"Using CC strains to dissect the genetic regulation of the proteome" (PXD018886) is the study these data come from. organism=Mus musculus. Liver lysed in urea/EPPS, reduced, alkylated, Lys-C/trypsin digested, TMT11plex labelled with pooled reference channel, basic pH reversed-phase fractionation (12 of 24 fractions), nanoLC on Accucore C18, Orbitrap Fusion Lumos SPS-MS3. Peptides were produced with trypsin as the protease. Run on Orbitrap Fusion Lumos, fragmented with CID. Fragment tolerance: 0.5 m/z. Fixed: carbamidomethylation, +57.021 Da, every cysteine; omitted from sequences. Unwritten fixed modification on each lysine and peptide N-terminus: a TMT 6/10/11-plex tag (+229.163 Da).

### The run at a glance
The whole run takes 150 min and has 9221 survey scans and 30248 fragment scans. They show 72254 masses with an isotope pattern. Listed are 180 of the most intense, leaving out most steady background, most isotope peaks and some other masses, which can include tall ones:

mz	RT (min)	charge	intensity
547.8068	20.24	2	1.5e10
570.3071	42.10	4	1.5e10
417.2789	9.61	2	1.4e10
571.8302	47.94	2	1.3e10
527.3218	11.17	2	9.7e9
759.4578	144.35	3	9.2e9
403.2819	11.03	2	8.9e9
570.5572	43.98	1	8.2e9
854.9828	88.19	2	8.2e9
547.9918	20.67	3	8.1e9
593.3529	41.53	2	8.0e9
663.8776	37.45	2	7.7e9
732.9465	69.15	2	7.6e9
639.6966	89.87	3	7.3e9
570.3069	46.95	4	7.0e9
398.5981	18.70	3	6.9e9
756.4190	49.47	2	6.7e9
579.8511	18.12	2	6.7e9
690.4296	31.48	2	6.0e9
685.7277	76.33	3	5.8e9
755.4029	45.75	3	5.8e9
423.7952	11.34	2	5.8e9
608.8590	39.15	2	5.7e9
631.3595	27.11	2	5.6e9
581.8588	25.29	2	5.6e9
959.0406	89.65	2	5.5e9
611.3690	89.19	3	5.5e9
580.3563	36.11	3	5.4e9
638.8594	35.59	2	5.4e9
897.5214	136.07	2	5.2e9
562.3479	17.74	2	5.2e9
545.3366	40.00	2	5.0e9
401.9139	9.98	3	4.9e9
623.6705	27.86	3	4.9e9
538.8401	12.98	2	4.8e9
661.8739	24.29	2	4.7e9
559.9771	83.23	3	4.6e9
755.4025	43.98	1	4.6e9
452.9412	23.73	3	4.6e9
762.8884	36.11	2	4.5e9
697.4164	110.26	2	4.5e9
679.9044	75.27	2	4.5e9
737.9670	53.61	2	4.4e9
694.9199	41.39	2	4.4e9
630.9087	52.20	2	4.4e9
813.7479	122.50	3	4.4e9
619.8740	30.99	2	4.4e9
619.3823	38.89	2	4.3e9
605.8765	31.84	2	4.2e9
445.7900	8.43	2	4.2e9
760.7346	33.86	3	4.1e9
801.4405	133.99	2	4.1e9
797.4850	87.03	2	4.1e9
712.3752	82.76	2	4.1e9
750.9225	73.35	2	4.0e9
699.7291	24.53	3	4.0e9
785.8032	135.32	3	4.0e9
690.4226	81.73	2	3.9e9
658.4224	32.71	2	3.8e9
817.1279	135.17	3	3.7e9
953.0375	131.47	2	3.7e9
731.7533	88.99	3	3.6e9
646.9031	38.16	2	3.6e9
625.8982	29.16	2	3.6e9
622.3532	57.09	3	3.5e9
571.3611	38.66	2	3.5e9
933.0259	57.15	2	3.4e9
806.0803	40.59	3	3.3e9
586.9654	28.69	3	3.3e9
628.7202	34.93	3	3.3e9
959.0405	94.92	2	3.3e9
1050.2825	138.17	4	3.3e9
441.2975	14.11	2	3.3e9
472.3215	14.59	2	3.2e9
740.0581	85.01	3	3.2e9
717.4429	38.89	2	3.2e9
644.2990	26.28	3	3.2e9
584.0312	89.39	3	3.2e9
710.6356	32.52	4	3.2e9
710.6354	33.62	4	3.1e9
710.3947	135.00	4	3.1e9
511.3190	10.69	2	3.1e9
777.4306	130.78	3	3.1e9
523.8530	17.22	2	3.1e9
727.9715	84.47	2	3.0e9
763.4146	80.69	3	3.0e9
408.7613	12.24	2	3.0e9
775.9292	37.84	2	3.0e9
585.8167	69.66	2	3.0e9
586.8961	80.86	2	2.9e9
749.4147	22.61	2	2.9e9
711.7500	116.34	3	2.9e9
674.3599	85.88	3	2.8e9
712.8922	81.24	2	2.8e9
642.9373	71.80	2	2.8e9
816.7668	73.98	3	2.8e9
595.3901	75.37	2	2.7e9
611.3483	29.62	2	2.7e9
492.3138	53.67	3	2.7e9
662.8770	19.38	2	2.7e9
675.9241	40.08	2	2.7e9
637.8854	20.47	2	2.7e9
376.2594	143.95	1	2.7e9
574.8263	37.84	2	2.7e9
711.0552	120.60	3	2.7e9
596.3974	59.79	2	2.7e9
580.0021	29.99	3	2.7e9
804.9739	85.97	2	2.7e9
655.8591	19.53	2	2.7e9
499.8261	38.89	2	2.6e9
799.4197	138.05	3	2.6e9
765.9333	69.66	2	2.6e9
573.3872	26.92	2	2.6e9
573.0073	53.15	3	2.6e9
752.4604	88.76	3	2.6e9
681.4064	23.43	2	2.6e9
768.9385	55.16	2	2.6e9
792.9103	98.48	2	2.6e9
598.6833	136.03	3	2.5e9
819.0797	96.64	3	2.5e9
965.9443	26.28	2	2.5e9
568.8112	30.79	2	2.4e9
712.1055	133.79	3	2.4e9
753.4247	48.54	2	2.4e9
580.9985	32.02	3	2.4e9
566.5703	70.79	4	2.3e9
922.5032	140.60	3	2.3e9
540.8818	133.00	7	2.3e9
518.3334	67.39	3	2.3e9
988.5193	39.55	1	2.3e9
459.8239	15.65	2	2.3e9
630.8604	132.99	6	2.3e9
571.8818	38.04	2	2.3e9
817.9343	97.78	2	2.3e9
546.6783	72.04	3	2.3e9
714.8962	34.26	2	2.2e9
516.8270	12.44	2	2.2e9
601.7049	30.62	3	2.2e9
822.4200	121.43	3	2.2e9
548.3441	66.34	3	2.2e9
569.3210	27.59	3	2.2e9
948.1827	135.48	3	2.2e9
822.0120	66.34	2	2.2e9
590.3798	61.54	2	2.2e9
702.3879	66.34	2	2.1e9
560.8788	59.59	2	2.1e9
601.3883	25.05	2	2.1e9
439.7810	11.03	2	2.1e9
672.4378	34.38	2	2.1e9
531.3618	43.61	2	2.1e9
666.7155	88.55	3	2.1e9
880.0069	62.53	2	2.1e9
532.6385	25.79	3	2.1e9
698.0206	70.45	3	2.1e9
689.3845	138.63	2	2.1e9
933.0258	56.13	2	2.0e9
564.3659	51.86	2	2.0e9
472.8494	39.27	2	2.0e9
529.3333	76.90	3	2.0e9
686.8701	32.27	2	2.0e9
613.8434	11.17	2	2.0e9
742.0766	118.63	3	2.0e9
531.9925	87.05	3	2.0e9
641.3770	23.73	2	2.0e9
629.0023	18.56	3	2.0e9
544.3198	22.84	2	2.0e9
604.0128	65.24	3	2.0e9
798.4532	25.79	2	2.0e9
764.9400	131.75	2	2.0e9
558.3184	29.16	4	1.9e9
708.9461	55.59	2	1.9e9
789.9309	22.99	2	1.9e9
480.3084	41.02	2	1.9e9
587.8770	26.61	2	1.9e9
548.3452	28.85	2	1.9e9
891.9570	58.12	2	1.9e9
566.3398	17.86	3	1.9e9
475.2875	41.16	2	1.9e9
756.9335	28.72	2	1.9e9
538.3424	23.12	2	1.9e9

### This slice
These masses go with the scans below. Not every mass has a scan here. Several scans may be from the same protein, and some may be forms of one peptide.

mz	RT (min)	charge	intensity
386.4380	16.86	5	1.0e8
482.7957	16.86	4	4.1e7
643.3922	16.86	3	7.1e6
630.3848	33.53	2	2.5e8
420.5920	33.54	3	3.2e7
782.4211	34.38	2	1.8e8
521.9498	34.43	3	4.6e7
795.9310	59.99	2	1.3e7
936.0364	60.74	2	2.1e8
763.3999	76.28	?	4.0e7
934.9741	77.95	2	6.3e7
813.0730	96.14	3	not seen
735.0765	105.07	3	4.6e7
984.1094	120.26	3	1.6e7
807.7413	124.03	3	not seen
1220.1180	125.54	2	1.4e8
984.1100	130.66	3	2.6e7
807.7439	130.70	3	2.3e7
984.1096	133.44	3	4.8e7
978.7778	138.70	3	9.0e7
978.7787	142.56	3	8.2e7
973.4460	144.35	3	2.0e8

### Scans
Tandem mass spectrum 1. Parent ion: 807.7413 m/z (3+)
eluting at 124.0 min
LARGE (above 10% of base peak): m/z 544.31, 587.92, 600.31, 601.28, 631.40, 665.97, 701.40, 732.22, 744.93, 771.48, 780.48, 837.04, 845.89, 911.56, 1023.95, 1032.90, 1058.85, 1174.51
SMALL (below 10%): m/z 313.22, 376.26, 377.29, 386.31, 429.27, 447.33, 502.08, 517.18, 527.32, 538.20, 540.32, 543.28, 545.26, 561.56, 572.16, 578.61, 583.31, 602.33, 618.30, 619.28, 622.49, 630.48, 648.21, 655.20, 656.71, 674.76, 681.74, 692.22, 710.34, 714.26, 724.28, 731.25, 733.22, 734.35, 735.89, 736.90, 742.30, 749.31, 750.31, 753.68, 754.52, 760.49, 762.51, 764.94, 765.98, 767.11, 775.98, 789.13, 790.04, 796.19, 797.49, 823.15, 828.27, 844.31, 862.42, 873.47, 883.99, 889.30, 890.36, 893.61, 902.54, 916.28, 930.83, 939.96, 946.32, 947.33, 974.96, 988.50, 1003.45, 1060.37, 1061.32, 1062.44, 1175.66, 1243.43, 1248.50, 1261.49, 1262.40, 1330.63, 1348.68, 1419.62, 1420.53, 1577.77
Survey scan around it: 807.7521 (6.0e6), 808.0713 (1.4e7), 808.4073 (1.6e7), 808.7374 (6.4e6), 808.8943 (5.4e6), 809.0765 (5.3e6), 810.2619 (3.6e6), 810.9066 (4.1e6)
Sequence: unidentified

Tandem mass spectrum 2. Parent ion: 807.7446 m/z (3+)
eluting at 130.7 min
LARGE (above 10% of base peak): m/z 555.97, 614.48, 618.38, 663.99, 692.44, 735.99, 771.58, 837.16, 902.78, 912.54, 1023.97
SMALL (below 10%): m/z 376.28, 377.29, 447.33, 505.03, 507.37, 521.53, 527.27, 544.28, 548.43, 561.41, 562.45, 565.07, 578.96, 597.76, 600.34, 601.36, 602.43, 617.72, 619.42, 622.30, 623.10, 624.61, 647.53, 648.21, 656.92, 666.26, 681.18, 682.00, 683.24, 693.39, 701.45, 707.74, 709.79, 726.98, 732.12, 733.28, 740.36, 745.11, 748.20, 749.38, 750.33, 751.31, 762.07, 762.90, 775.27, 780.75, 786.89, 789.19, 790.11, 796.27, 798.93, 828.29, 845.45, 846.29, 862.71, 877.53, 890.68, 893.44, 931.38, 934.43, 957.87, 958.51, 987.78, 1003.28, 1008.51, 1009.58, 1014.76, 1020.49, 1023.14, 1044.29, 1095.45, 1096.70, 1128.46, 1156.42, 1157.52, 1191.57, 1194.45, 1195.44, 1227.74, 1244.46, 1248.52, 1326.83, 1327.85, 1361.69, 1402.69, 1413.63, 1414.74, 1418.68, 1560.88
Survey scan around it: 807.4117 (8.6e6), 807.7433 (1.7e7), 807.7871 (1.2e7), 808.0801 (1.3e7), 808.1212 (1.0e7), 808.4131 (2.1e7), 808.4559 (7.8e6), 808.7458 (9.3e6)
Sequence: unknown

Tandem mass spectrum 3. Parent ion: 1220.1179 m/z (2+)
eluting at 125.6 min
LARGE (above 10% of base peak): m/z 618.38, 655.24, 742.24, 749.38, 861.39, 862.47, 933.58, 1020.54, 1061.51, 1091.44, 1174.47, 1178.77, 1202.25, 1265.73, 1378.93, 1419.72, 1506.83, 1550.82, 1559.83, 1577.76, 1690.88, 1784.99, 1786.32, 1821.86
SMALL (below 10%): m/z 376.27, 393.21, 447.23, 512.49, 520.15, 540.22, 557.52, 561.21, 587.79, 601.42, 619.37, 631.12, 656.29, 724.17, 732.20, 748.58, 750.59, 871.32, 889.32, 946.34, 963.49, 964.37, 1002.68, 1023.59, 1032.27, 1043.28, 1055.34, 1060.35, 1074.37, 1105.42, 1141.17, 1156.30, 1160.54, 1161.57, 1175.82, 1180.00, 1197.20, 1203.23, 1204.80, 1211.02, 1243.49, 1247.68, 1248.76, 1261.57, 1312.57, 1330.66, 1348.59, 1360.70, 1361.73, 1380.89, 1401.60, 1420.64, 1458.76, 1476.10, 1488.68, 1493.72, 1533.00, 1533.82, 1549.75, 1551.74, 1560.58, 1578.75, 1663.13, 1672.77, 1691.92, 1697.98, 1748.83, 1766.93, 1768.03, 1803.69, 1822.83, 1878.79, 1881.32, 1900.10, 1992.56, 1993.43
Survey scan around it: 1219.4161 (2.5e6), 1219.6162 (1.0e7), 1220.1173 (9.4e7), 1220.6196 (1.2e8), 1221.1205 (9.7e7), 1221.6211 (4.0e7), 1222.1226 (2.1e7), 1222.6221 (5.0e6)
Sequence: YFDSFGDLSSASAIMGNAK (very strong, 99%)
From: Hemoglobin subunit beta-1 (Hbb-b1, P02088) (or a close relative)
Labelled peaks:
376.27	y1
393.21	b1
447.23	y2
540.22	b2
618.38	y4
619.37	y4 isotope
655.24	b3
656.29	b3 isotope
742.24	b4
749.38	y5
861.39	a5
862.47	y6
871.32	b5-H2O
889.32	b5
933.58	y7
946.34	b6
1002.68	y8-H2O
1020.54	y8
1061.51	b7
1160.54	y10-H2O
1161.57	y10-NH3
1174.47	b8
1178.77	y10
1211.02	prec-H2O++
1243.49	b9-H2O
1247.68	y11-H2O
1248.76	y11-H2O isotope
1261.57	b9
1265.73	y11
1330.66	b10-H2O
1348.59	b10
1360.70	y12-H2O
1361.73	y12-NH3
1378.93	y12
1401.60	b11-H2O
1419.72	b11
1420.64	b11 isotope
1488.68	b12-H2O
1493.72	y13
1506.83	b12
1533.82	y14-NH3
1550.82	y14
1551.74	y14 isotope
1559.83	b13-H2O
1577.76	b13
1578.75	b13 isotope
1672.77	b14-H2O
1690.88	b14
1691.92	b14 isotope
1697.98	y15
1766.93	y16-H2O
1768.03	y16-H2O isotope
1784.99	y16
1821.86	b15
1822.83	b15 isotope
1878.79	b16
1900.10	y17

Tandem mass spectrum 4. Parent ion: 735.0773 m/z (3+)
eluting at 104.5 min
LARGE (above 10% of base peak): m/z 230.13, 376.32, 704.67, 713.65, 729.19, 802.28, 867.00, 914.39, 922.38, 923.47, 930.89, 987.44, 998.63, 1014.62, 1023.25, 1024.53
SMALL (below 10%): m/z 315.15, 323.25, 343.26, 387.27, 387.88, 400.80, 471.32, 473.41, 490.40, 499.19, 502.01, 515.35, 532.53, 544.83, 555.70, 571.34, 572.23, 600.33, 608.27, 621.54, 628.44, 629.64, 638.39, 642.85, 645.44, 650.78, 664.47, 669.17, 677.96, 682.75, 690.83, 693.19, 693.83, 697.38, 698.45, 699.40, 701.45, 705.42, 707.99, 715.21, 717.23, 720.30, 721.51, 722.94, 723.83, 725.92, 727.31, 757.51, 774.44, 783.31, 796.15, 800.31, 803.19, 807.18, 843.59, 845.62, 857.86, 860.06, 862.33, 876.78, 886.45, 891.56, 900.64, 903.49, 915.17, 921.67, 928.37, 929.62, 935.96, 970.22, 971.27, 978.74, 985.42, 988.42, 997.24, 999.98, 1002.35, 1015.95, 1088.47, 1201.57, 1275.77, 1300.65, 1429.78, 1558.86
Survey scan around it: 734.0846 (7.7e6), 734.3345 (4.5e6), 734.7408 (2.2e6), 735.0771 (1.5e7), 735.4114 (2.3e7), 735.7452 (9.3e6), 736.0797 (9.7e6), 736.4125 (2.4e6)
Sequence: IQEEAQCLVEELRK (very strong, 99%)
From: Cytochrome P450 2B10 (Cyp2b10, P12791)
Labelled peaks:
323.25	y3++
343.26	b1
376.32	y1
471.32	b2
600.33	b3
638.39	y8++
645.44	y3
774.44	y4
800.31	b5
802.28	y11++
867.00	y12++
903.49	y5
914.39	b13++
922.38	y13-H2O++ or y13-NH3++
928.37	b6
930.89	y13++
1088.47	b7
1201.57	b8
1275.77	y8
1300.65	b9
1429.78	b10
1558.86	b11

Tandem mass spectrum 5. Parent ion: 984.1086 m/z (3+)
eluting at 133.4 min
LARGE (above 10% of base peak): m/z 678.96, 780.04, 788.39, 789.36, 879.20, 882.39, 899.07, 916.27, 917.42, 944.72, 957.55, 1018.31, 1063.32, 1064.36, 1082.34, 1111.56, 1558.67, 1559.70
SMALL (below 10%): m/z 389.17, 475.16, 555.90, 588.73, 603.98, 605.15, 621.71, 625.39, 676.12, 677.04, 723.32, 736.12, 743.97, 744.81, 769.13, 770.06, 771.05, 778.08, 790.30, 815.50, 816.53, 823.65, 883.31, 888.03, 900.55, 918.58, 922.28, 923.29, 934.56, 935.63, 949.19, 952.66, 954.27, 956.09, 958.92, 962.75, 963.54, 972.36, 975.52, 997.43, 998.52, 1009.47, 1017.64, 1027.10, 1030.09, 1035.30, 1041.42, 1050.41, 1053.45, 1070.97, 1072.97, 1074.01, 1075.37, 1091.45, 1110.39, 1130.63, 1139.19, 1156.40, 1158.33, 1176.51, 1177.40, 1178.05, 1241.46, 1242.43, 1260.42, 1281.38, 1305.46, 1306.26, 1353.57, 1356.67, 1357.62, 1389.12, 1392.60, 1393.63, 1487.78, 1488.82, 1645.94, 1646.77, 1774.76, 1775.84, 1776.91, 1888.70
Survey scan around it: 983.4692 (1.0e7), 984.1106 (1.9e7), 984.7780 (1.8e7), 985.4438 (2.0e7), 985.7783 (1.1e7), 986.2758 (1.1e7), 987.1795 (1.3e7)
Sequence: M[Oxidation]FTSGIDLMDMASELM[Oxidation]QPSGDDAAR (very strong, 99%)
From: Delta(3,5)-Delta(2,4)-dienoyl-CoA isomerase, mitochondrial (Ech1, O35459)
Labelled peaks:
625.39	b3
678.96	b10++
771.05	b12-H2O++
780.04	b12++
788.39	y8
789.36	y8 isotope
882.39	b6
883.31	b6 isotope
888.03	b14++
916.27	y9
917.42	y9 isotope
944.72	b15++
997.43	b7
998.52	b7 isotope
1018.31	b16++
1063.32	y10
1064.36	y10 isotope
1082.34	b17++
1091.45	y20++
1110.39	b8
1130.63	b18++
1176.51	y11
1177.40	y11 isotope
1241.46	b9
1242.43	b9 isotope
1305.46	y12
1356.67	b10
1392.60	y13
1393.63	y13 isotope
1487.78	b11
1558.67	b12
1559.70	b12 isotope
1774.76	b14
1775.84	b14 isotope

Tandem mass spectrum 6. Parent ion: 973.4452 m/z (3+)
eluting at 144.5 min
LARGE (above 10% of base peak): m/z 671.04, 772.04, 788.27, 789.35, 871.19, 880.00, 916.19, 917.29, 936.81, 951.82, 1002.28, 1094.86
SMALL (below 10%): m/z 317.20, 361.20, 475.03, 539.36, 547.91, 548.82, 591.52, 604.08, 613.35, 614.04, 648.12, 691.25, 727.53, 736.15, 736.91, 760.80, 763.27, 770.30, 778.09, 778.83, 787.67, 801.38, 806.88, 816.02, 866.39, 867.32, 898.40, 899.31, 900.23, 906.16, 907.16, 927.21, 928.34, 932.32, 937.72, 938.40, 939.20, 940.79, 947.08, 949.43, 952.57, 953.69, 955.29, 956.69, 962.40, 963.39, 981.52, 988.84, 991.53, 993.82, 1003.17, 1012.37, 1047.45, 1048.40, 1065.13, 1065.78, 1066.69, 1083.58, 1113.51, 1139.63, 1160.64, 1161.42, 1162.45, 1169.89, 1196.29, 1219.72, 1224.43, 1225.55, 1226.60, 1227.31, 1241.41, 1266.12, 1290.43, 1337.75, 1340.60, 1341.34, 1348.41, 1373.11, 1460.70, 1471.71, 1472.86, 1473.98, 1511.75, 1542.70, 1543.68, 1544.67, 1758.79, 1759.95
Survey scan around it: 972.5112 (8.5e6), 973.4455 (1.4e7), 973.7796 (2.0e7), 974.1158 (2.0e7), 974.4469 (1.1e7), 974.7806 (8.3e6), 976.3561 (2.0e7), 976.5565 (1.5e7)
Compared with scan 5, this peptide measures about 31.99 Da lighter. Recurring here: that scan's y8 and y9. Moved by the same mass, divided by the ion's charge: scan 5's b16++ to 1002.28.
Sequence: MFTSGIDLMDMASELMQPSGDDAAR (very strong, 99%)
From: Delta(3,5)-Delta(2,4)-dienoyl-CoA isomerase, mitochondrial (Ech1, O35459)
Labelled peaks:
671.04	b10++
691.25	y7
770.30	y8-H2O
772.04	b12++
788.27	y8
789.35	y8 isotope
866.39	b6
867.32	b6 isotope
871.19	b14-H2O++
880.00	b14++
898.40	y9-H2O
899.31	y9-NH3
916.19	y9
917.29	y9 isotope
936.81	b15++
1002.28	b16++
1047.45	y10
1094.86	b8
1160.64	y11
1225.55	b9
1226.60	b9 isotope
1340.60	b10
1471.71	b11
1472.86	b11 isotope
1542.70	b12
1543.68	b12 isotope
1758.79	b14

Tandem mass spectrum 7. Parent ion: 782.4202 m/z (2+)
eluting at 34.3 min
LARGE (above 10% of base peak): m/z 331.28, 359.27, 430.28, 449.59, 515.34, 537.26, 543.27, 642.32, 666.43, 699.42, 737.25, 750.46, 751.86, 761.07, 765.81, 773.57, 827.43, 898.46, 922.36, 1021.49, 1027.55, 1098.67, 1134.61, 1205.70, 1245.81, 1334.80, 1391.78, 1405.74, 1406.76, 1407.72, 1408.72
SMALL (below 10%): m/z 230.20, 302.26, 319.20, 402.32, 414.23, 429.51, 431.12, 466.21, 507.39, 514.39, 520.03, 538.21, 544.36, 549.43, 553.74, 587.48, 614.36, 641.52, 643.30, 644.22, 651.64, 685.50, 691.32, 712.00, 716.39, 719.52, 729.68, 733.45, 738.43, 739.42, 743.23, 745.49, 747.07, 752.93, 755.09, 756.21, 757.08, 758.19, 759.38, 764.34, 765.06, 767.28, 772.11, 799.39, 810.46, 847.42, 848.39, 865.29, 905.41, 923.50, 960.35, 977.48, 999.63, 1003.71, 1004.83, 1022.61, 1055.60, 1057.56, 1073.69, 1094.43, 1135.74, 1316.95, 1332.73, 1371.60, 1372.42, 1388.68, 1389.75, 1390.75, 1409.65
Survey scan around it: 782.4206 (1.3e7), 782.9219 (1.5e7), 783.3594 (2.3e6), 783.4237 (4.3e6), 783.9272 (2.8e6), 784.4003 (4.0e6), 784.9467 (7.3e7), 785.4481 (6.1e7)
Sequence: EALVGQAEAFSGR (very strong, 99%)
From: Cytochrome P450 2B10 (Cyp2b10, P12791)
Labelled peaks:
319.20	y3
331.28	a1
359.27	b1
402.32	a2
430.28	b2
431.12	b2 isotope
466.21	y4
515.34	a3
537.26	y5
538.21	y5 isotope
543.27	b3
544.36	b3 isotope
614.36	a4
642.32	b4
643.30	b4 isotope
666.43	y6
699.42	b5
737.25	y7
738.43	y7 isotope
773.57	prec-H2O++
810.46	b6-NH3
827.43	b6
847.42	y8-H2O
848.39	y8-NH3
865.29	y8
898.46	b7
905.41	y9-NH3
922.36	y9
923.50	y9 isotope
1021.49	y10
1022.61	y10 isotope
1027.55	b8
1098.67	b9
1134.61	y11
1135.74	y11 isotope
1205.70	y12
1245.81	b10
1332.73	b11
1371.60	b12-H2O
1372.42	b12-H2O isotope
1389.75	b12
1390.75	b12 isotope

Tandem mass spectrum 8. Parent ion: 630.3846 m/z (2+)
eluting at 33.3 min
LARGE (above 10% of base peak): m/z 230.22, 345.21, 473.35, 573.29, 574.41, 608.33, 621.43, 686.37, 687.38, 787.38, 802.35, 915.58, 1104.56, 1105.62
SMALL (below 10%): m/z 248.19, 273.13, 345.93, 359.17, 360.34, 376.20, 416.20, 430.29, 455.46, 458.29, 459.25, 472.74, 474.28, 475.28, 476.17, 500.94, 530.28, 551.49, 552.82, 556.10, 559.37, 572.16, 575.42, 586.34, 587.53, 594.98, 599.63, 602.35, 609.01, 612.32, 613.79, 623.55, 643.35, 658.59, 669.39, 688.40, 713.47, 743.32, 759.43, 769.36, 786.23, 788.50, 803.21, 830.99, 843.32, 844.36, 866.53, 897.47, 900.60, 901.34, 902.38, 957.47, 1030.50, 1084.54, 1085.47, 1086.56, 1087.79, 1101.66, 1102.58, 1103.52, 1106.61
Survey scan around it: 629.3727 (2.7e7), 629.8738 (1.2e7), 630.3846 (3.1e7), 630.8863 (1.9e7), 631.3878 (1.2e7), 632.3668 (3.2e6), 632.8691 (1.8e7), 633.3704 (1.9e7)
Sequence: DIDLTPK (very strong, 99%)
From: Cytochrome P450 2B10 (Cyp2b10, P12791) (or a close relative)
Labelled peaks:
345.21	b1
376.20	y1
430.29	a2
458.29	b2
459.25	b2 isotope
473.35	y2
474.28	y2 isotope
573.29	b3
621.43	prec-H2O++
686.37	b4
687.38	y4
688.40	y4 isotope
759.43	a5
769.36	b5-H2O
787.38	b5
788.50	b5 isotope
802.35	y5
803.21	y5 isotope
915.58	y6

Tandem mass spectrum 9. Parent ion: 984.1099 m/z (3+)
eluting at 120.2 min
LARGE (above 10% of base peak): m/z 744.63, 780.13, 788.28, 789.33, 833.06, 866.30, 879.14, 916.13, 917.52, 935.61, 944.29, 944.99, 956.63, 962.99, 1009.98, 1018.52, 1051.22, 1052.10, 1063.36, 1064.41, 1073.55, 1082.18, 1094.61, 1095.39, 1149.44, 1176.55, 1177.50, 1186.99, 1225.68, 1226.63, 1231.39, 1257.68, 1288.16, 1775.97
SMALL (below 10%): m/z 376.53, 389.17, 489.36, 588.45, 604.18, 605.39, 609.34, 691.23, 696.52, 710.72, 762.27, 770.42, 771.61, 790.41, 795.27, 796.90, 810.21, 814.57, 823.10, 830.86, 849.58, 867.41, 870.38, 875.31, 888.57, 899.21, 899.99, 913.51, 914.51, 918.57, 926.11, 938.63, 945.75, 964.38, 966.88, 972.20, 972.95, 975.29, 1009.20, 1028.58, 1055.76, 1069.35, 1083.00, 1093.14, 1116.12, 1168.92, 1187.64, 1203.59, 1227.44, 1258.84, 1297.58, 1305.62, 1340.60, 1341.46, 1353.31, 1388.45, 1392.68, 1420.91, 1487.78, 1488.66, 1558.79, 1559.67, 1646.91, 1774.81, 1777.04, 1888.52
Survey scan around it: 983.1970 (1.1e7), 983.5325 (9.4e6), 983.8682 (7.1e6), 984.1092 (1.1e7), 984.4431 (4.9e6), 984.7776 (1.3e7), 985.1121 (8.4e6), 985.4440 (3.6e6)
The same precursor as scan 5, but 13 min earlier. A modification may sit on another residue here, which would move the fragments between the two sites. The peaks in common include that scan's b15++, b17++, y8, y9, y10, y11, y12 and y13.
Sequence: MFTSGIDLMDM[Oxidation]ASELM[Oxidation]QPSGDDAAR (strong, 90%) or MFTSGIDLM[Oxidation]DMASELM[Oxidation]QPSGDDAAR (very weak, 10%)
The fragments leave the site open.
From: Delta(3,5)-Delta(2,4)-dienoyl-CoA isomerase, mitochondrial (Ech1, O35459)
Labelled peaks, assuming the first:
604.18	y6
609.34	b3
691.23	y7
780.13	b12++
788.28	y8
789.33	y8 isotope
796.90	y15-H2O++
866.30	b6
867.41	b6 isotope
916.13	y9
935.61	b15-H2O++
944.29	b15++
1063.36	y10
1064.41	y10 isotope
1082.18	b17++
1094.61	b8
1176.55	y11
1225.68	b9
1226.63	b9 isotope
1305.62	y12
1340.60	b10
1353.31	b23++
1388.45	b24++
1392.68	y13
1487.78	b11
1488.66	b11 isotope
1558.79	b12
1559.67	b12 isotope
1774.81	b14

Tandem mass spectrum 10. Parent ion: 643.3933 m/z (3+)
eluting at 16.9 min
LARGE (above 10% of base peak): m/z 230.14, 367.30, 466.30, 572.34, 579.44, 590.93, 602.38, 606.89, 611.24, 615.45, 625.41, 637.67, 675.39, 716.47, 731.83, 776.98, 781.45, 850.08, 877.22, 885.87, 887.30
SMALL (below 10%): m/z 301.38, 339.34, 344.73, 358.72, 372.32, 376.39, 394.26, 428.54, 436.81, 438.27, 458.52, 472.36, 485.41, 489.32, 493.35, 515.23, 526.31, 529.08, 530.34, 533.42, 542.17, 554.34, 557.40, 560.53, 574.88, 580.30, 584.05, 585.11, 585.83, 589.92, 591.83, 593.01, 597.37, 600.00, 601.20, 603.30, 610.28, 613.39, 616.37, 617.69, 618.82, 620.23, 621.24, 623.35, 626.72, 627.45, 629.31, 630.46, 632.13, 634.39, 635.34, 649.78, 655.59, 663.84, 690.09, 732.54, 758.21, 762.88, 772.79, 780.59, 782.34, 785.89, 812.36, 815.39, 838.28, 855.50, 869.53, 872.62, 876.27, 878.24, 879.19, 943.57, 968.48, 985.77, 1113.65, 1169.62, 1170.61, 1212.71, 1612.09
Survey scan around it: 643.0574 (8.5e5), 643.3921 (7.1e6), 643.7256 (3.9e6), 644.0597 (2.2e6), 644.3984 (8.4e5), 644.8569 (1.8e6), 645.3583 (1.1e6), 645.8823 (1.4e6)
Sequence: HVLHVQLNRPEK (very strong, 99%)
From: Delta(3,5)-Delta(2,4)-dienoyl-CoA isomerase, mitochondrial (Ech1, O35459)
Labelled peaks:
339.34	a1
358.72	b4++
367.30	b1
376.39	y1
466.30	b2
472.36	b6++
529.08	b7++
557.40	y7++
579.44	b3
580.30	b3 isotope
585.83	b8++
602.38	y3
603.30	y3 isotope
606.89	y8++
637.67	prec-H2O+++
663.84	b9++
675.39	y9++
716.47	b4
731.83	y10++
776.98	b11++
781.45	y11++
855.50	y5-NH3
872.62	y5
943.57	b6
985.77	y6
1113.65	y7
1170.61	b8
1212.71	y8

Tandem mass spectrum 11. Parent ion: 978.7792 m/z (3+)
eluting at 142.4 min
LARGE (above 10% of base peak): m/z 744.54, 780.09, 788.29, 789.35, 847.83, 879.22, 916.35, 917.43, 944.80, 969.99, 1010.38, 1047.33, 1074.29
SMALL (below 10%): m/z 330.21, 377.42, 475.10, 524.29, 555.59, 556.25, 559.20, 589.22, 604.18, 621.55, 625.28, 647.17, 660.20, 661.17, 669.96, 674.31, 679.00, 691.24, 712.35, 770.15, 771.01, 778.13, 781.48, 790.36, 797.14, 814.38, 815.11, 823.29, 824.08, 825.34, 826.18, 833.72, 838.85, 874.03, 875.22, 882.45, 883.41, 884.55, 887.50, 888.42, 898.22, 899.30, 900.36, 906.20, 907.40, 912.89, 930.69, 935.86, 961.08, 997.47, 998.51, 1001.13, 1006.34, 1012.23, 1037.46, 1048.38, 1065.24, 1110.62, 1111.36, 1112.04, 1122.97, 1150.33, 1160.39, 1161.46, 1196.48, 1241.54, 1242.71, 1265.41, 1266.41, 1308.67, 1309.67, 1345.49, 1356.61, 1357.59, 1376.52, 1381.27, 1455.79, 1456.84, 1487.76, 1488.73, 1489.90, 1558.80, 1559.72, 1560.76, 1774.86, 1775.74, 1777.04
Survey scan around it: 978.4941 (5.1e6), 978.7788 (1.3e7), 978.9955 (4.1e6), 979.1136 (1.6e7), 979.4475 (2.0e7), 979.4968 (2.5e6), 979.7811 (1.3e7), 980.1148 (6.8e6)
Relative to scan 5, the neutral mass is about 15.99 Da lighter. Recurring here: scan 5's b10++, b11, b12, b12++, b14, b15++, y8 and y9. Moved by the same mass, divided by the ion's charge: that scan's b16++ to 1010.38, y10 to 1047.33, y11 to 1160.39, y13 to 1376.52.
Sequence: M[Oxidation]FTSGIDLMDMASELMQPSGDDAAR (very strong, 99%)
From: Delta(3,5)-Delta(2,4)-dienoyl-CoA isomerase, mitochondrial (Ech1, O35459)
Labelled peaks:
604.18	y6
625.28	b3
679.00	b10++
691.24	y7
744.54	b11++
780.09	b12++
788.29	y8
789.35	y8 isotope
814.38	b13-H2O++
847.83	y16++
879.22	b14-H2O++
882.45	b6
883.41	b6 isotope
899.30	y9-NH3
900.36	y9-NH3 isotope
916.35	y9
917.43	y9 isotope
944.80	b15++
997.47	b7
998.51	b7 isotope
1010.38	b16++
1047.33	y10
1048.38	y10 isotope
1074.29	b17++ or y20-H2O++
1110.62	b8
1112.04	y21++
1160.39	y11
1161.46	y11 isotope
1241.54	b9
1309.67	b22++
1356.61	b10
1357.59	b10 isotope
1376.52	y13
1487.76	b11
1558.80	b12
1774.86	b14
1775.74	b14 isotope

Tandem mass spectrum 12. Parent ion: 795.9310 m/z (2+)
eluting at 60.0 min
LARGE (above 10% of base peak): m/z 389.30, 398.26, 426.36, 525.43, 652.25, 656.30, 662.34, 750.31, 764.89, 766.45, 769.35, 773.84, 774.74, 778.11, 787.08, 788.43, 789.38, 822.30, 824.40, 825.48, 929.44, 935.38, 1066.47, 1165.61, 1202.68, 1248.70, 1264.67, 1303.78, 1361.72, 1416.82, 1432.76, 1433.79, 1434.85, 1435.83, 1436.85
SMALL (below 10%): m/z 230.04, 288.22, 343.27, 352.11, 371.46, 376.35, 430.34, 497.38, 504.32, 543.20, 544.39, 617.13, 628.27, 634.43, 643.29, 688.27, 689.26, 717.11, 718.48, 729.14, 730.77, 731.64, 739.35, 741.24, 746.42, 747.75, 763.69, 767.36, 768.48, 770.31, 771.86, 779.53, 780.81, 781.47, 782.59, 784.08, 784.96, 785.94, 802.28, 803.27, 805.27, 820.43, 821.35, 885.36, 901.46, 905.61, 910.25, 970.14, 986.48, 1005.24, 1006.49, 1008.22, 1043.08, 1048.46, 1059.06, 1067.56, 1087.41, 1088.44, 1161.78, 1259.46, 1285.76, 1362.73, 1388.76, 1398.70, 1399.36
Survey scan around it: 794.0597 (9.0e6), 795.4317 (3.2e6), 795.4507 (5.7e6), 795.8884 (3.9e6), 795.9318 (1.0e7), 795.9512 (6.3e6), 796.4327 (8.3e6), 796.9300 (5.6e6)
Sequence: PVVMLCGTDTIR (very strong, 99%)
From: Cytochrome P450 2B10 (Cyp2b10, P12791) (or a close relative)
Labelled peaks:
288.22	y2
389.30	y3
398.26	a2
426.36	b2
497.38	a3
504.32	y4
525.43	b3
628.27	a4
656.30	b4
662.34	y6
769.35	b5
770.31	b5 isotope
787.08	prec-H2O++
805.27	y7-NH3
822.30	y7
901.46	a6
929.44	b6
935.38	y8
986.48	b7
1048.46	y9-H2O
1066.47	y9
1067.56	y9 isotope
1087.41	b8
1088.44	b8 isotope
1165.61	y10
1202.68	b9
1264.67	y11
1285.76	b10-H2O
1303.78	b10
1388.76	a11
1398.70	b11-H2O
1416.82	b11

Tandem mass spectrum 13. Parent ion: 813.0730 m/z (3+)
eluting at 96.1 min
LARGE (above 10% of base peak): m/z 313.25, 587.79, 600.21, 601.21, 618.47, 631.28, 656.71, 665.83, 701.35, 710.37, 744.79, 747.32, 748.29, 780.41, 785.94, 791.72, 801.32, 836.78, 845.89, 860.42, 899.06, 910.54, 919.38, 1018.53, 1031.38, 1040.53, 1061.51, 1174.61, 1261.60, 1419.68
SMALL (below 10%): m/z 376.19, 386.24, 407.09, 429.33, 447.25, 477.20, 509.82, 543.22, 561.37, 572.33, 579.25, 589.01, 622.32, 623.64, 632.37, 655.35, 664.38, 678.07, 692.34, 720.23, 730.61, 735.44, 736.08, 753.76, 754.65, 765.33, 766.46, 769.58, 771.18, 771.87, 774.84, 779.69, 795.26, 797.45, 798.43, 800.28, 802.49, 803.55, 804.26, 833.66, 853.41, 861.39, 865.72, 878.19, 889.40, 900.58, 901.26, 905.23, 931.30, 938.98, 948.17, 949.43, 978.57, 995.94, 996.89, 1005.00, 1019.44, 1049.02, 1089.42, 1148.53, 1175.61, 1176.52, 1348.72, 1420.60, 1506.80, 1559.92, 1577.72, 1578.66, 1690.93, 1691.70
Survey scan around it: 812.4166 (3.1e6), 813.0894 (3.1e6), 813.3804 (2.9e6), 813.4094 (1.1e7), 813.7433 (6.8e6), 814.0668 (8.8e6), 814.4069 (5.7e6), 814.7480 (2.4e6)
Sequence: unassigned

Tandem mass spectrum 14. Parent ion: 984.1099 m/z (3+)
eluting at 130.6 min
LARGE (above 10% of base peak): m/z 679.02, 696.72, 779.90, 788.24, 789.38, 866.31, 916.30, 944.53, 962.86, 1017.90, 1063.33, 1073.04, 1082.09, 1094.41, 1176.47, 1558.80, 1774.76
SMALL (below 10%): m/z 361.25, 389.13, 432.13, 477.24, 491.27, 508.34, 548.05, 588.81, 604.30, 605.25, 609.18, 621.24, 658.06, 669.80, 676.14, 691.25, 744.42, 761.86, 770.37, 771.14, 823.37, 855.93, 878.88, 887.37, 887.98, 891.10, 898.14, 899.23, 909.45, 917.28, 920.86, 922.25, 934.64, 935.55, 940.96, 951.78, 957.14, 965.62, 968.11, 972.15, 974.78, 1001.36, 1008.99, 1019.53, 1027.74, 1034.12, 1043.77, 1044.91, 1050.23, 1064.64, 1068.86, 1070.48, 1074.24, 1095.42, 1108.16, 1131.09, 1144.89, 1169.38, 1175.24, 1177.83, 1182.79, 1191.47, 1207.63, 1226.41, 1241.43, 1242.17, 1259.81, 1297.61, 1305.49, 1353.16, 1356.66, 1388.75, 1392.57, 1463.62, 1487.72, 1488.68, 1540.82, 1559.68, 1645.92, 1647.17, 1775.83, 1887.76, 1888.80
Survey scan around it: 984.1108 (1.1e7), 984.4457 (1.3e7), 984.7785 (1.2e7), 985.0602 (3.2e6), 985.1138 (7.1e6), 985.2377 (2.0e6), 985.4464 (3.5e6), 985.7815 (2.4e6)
Same precursor as scan 9, but 10 min later. A modification may sit on another residue here, which would move the fragments between the two sites. Recurring here: scan 9's y6, y7, y8, y9, y10, y11, y12 and y13.
Sequence: MFTSGIDLM[Oxidation]DMASELM[Oxidation]QPSGDDAAR (very strong, 98%)
From: Delta(3,5)-Delta(2,4)-dienoyl-CoA isomerase, mitochondrial (Ech1, O35459)
Labelled peaks:
361.25	b1
432.13	y4
508.34	b2
604.30	y6
609.18	b3
679.02	b10++
691.25	y7
696.72	y13++
744.42	b11++
770.37	y8-H2O
779.90	b12++
788.24	y8
789.38	y8 isotope
823.37	b13++
866.31	b6
887.98	b14++
899.23	y9-NH3
916.30	y9
917.28	y9 isotope
944.53	b15++
1017.90	b16++
1063.33	y10
1073.04	b17-H2O++
1082.09	b17++
1094.41	b8
1095.42	b8 isotope
1176.47	y11
1241.43	b9
1305.49	y12
1353.16	b23++
1356.66	b10
1392.57	y13
1463.62	y14
1487.72	b11
1488.68	b11 isotope
1558.80	b12
1559.68	b12 isotope
1774.76	b14
1775.83	b14 isotope
1887.76	b15
1888.80	b15 isotope

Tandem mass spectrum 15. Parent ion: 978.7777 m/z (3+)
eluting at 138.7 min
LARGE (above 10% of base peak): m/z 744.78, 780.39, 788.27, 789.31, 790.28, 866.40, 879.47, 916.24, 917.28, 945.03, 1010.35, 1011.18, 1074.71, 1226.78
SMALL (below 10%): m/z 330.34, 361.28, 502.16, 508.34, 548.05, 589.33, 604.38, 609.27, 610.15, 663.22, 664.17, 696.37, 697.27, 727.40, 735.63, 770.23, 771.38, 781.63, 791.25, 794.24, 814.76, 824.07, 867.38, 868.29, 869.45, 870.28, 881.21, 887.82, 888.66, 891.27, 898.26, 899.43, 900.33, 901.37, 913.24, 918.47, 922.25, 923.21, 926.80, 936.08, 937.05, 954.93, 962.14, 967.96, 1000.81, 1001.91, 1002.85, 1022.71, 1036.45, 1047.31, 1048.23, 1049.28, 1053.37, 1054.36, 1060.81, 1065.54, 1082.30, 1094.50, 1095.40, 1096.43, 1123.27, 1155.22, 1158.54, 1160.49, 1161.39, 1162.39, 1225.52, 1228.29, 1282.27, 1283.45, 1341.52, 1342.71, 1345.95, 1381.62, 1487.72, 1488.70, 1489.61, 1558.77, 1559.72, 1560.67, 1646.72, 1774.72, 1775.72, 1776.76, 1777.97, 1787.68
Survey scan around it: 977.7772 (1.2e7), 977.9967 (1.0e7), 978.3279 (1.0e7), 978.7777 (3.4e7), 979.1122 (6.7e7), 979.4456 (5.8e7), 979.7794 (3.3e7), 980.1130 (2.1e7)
Same precursor as scan 11, but 4 min earlier. A modification may sit on another residue here, which would move the fragments between the two sites. Shared peaks include that scan's b11++, b12, b14, b16++, y8, y9, y10 and y11.
Sequence: MFTSGIDLMDM[Oxidation]ASELMQPSGDDAAR (moderate, 70%) or MFTSGIDLM[Oxidation]DMASELMQPSGDDAAR (very weak, 25%)
The fragments leave the site open.
From: Delta(3,5)-Delta(2,4)-dienoyl-CoA isomerase, mitochondrial (Ech1, O35459)
Labelled peaks, assuming the first:
361.28	b1
508.34	b2
609.27	b3
696.37	b4
744.78	b11++
770.23	y8-H2O
788.27	y8
789.31	y8 isotope
866.40	b6
867.38	b6 isotope
887.82	b14++
898.26	y9-H2O
916.24	y9
1010.35	b16++
1047.31	y10
1094.50	b8
1160.49	y11
1161.39	y11 isotope
1225.52	b9
1558.77	b12
1774.72	b14

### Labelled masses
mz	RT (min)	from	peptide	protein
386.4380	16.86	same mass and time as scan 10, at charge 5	HVLHVQLNRPEK	Ech1
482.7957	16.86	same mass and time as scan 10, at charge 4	HVLHVQLNRPEK	Ech1
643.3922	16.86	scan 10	HVLHVQLNRPEK	Ech1
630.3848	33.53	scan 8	DIDLTPK	Cyp2b10 (or a close relative)
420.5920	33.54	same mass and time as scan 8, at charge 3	DIDLTPK	Cyp2b10 (or a close relative)
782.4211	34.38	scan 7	EALVGQAEAFSGR	Cyp2b10
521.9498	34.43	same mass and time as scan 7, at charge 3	EALVGQAEAFSGR	Cyp2b10
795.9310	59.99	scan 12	PVVMLCGTDTIR	Cyp2b10 (or a close relative)
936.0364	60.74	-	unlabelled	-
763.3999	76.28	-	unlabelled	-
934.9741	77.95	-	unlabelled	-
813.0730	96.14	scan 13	unlabelled	-
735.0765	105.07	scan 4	IQEEAQCLVEELRK	Cyp2b10
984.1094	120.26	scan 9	MFTSGIDLMDM[Oxidation]ASELM[Oxidation]QPSGDDAAR (site uncertain)	Ech1
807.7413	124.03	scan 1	unlabelled	-
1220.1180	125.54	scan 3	YFDSFGDLSSASAIMGNAK	Hbb-b1 (or a close relative)
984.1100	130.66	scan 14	MFTSGIDLM[Oxidation]DMASELM[Oxidation]QPSGDDAAR	Ech1
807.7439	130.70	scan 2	unlabelled	-
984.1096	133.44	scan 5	M[Oxidation]FTSGIDLMDMASELM[Oxidation]QPSGDDAAR	Ech1
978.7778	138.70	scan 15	MFTSGIDLMDM[Oxidation]ASELMQPSGDDAAR (site uncertain)	Ech1
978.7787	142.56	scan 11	M[Oxidation]FTSGIDLMDMASELMQPSGDDAAR	Ech1
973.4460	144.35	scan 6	MFTSGIDLMDMASELMQPSGDDAAR	Ech1

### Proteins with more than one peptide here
- Scans 4, 7, 8 and 12: 4 peptides of Cytochrome P450 2B10 (Cyp2b10, P12791). These scans cover residues 74-98, 146-159 and 476-482 of its 500 residues. 2 of the peptides could also come from a close relative.
- Scans 5, 6, 9, 10, 11, 14 and 15: 2 peptides of Delta(3,5)-Delta(2,4)-dienoyl-CoA isomerase, mitochondrial (Ech1, O35459). These scans cover residues 65-76 and 112-136 of its 327 residues.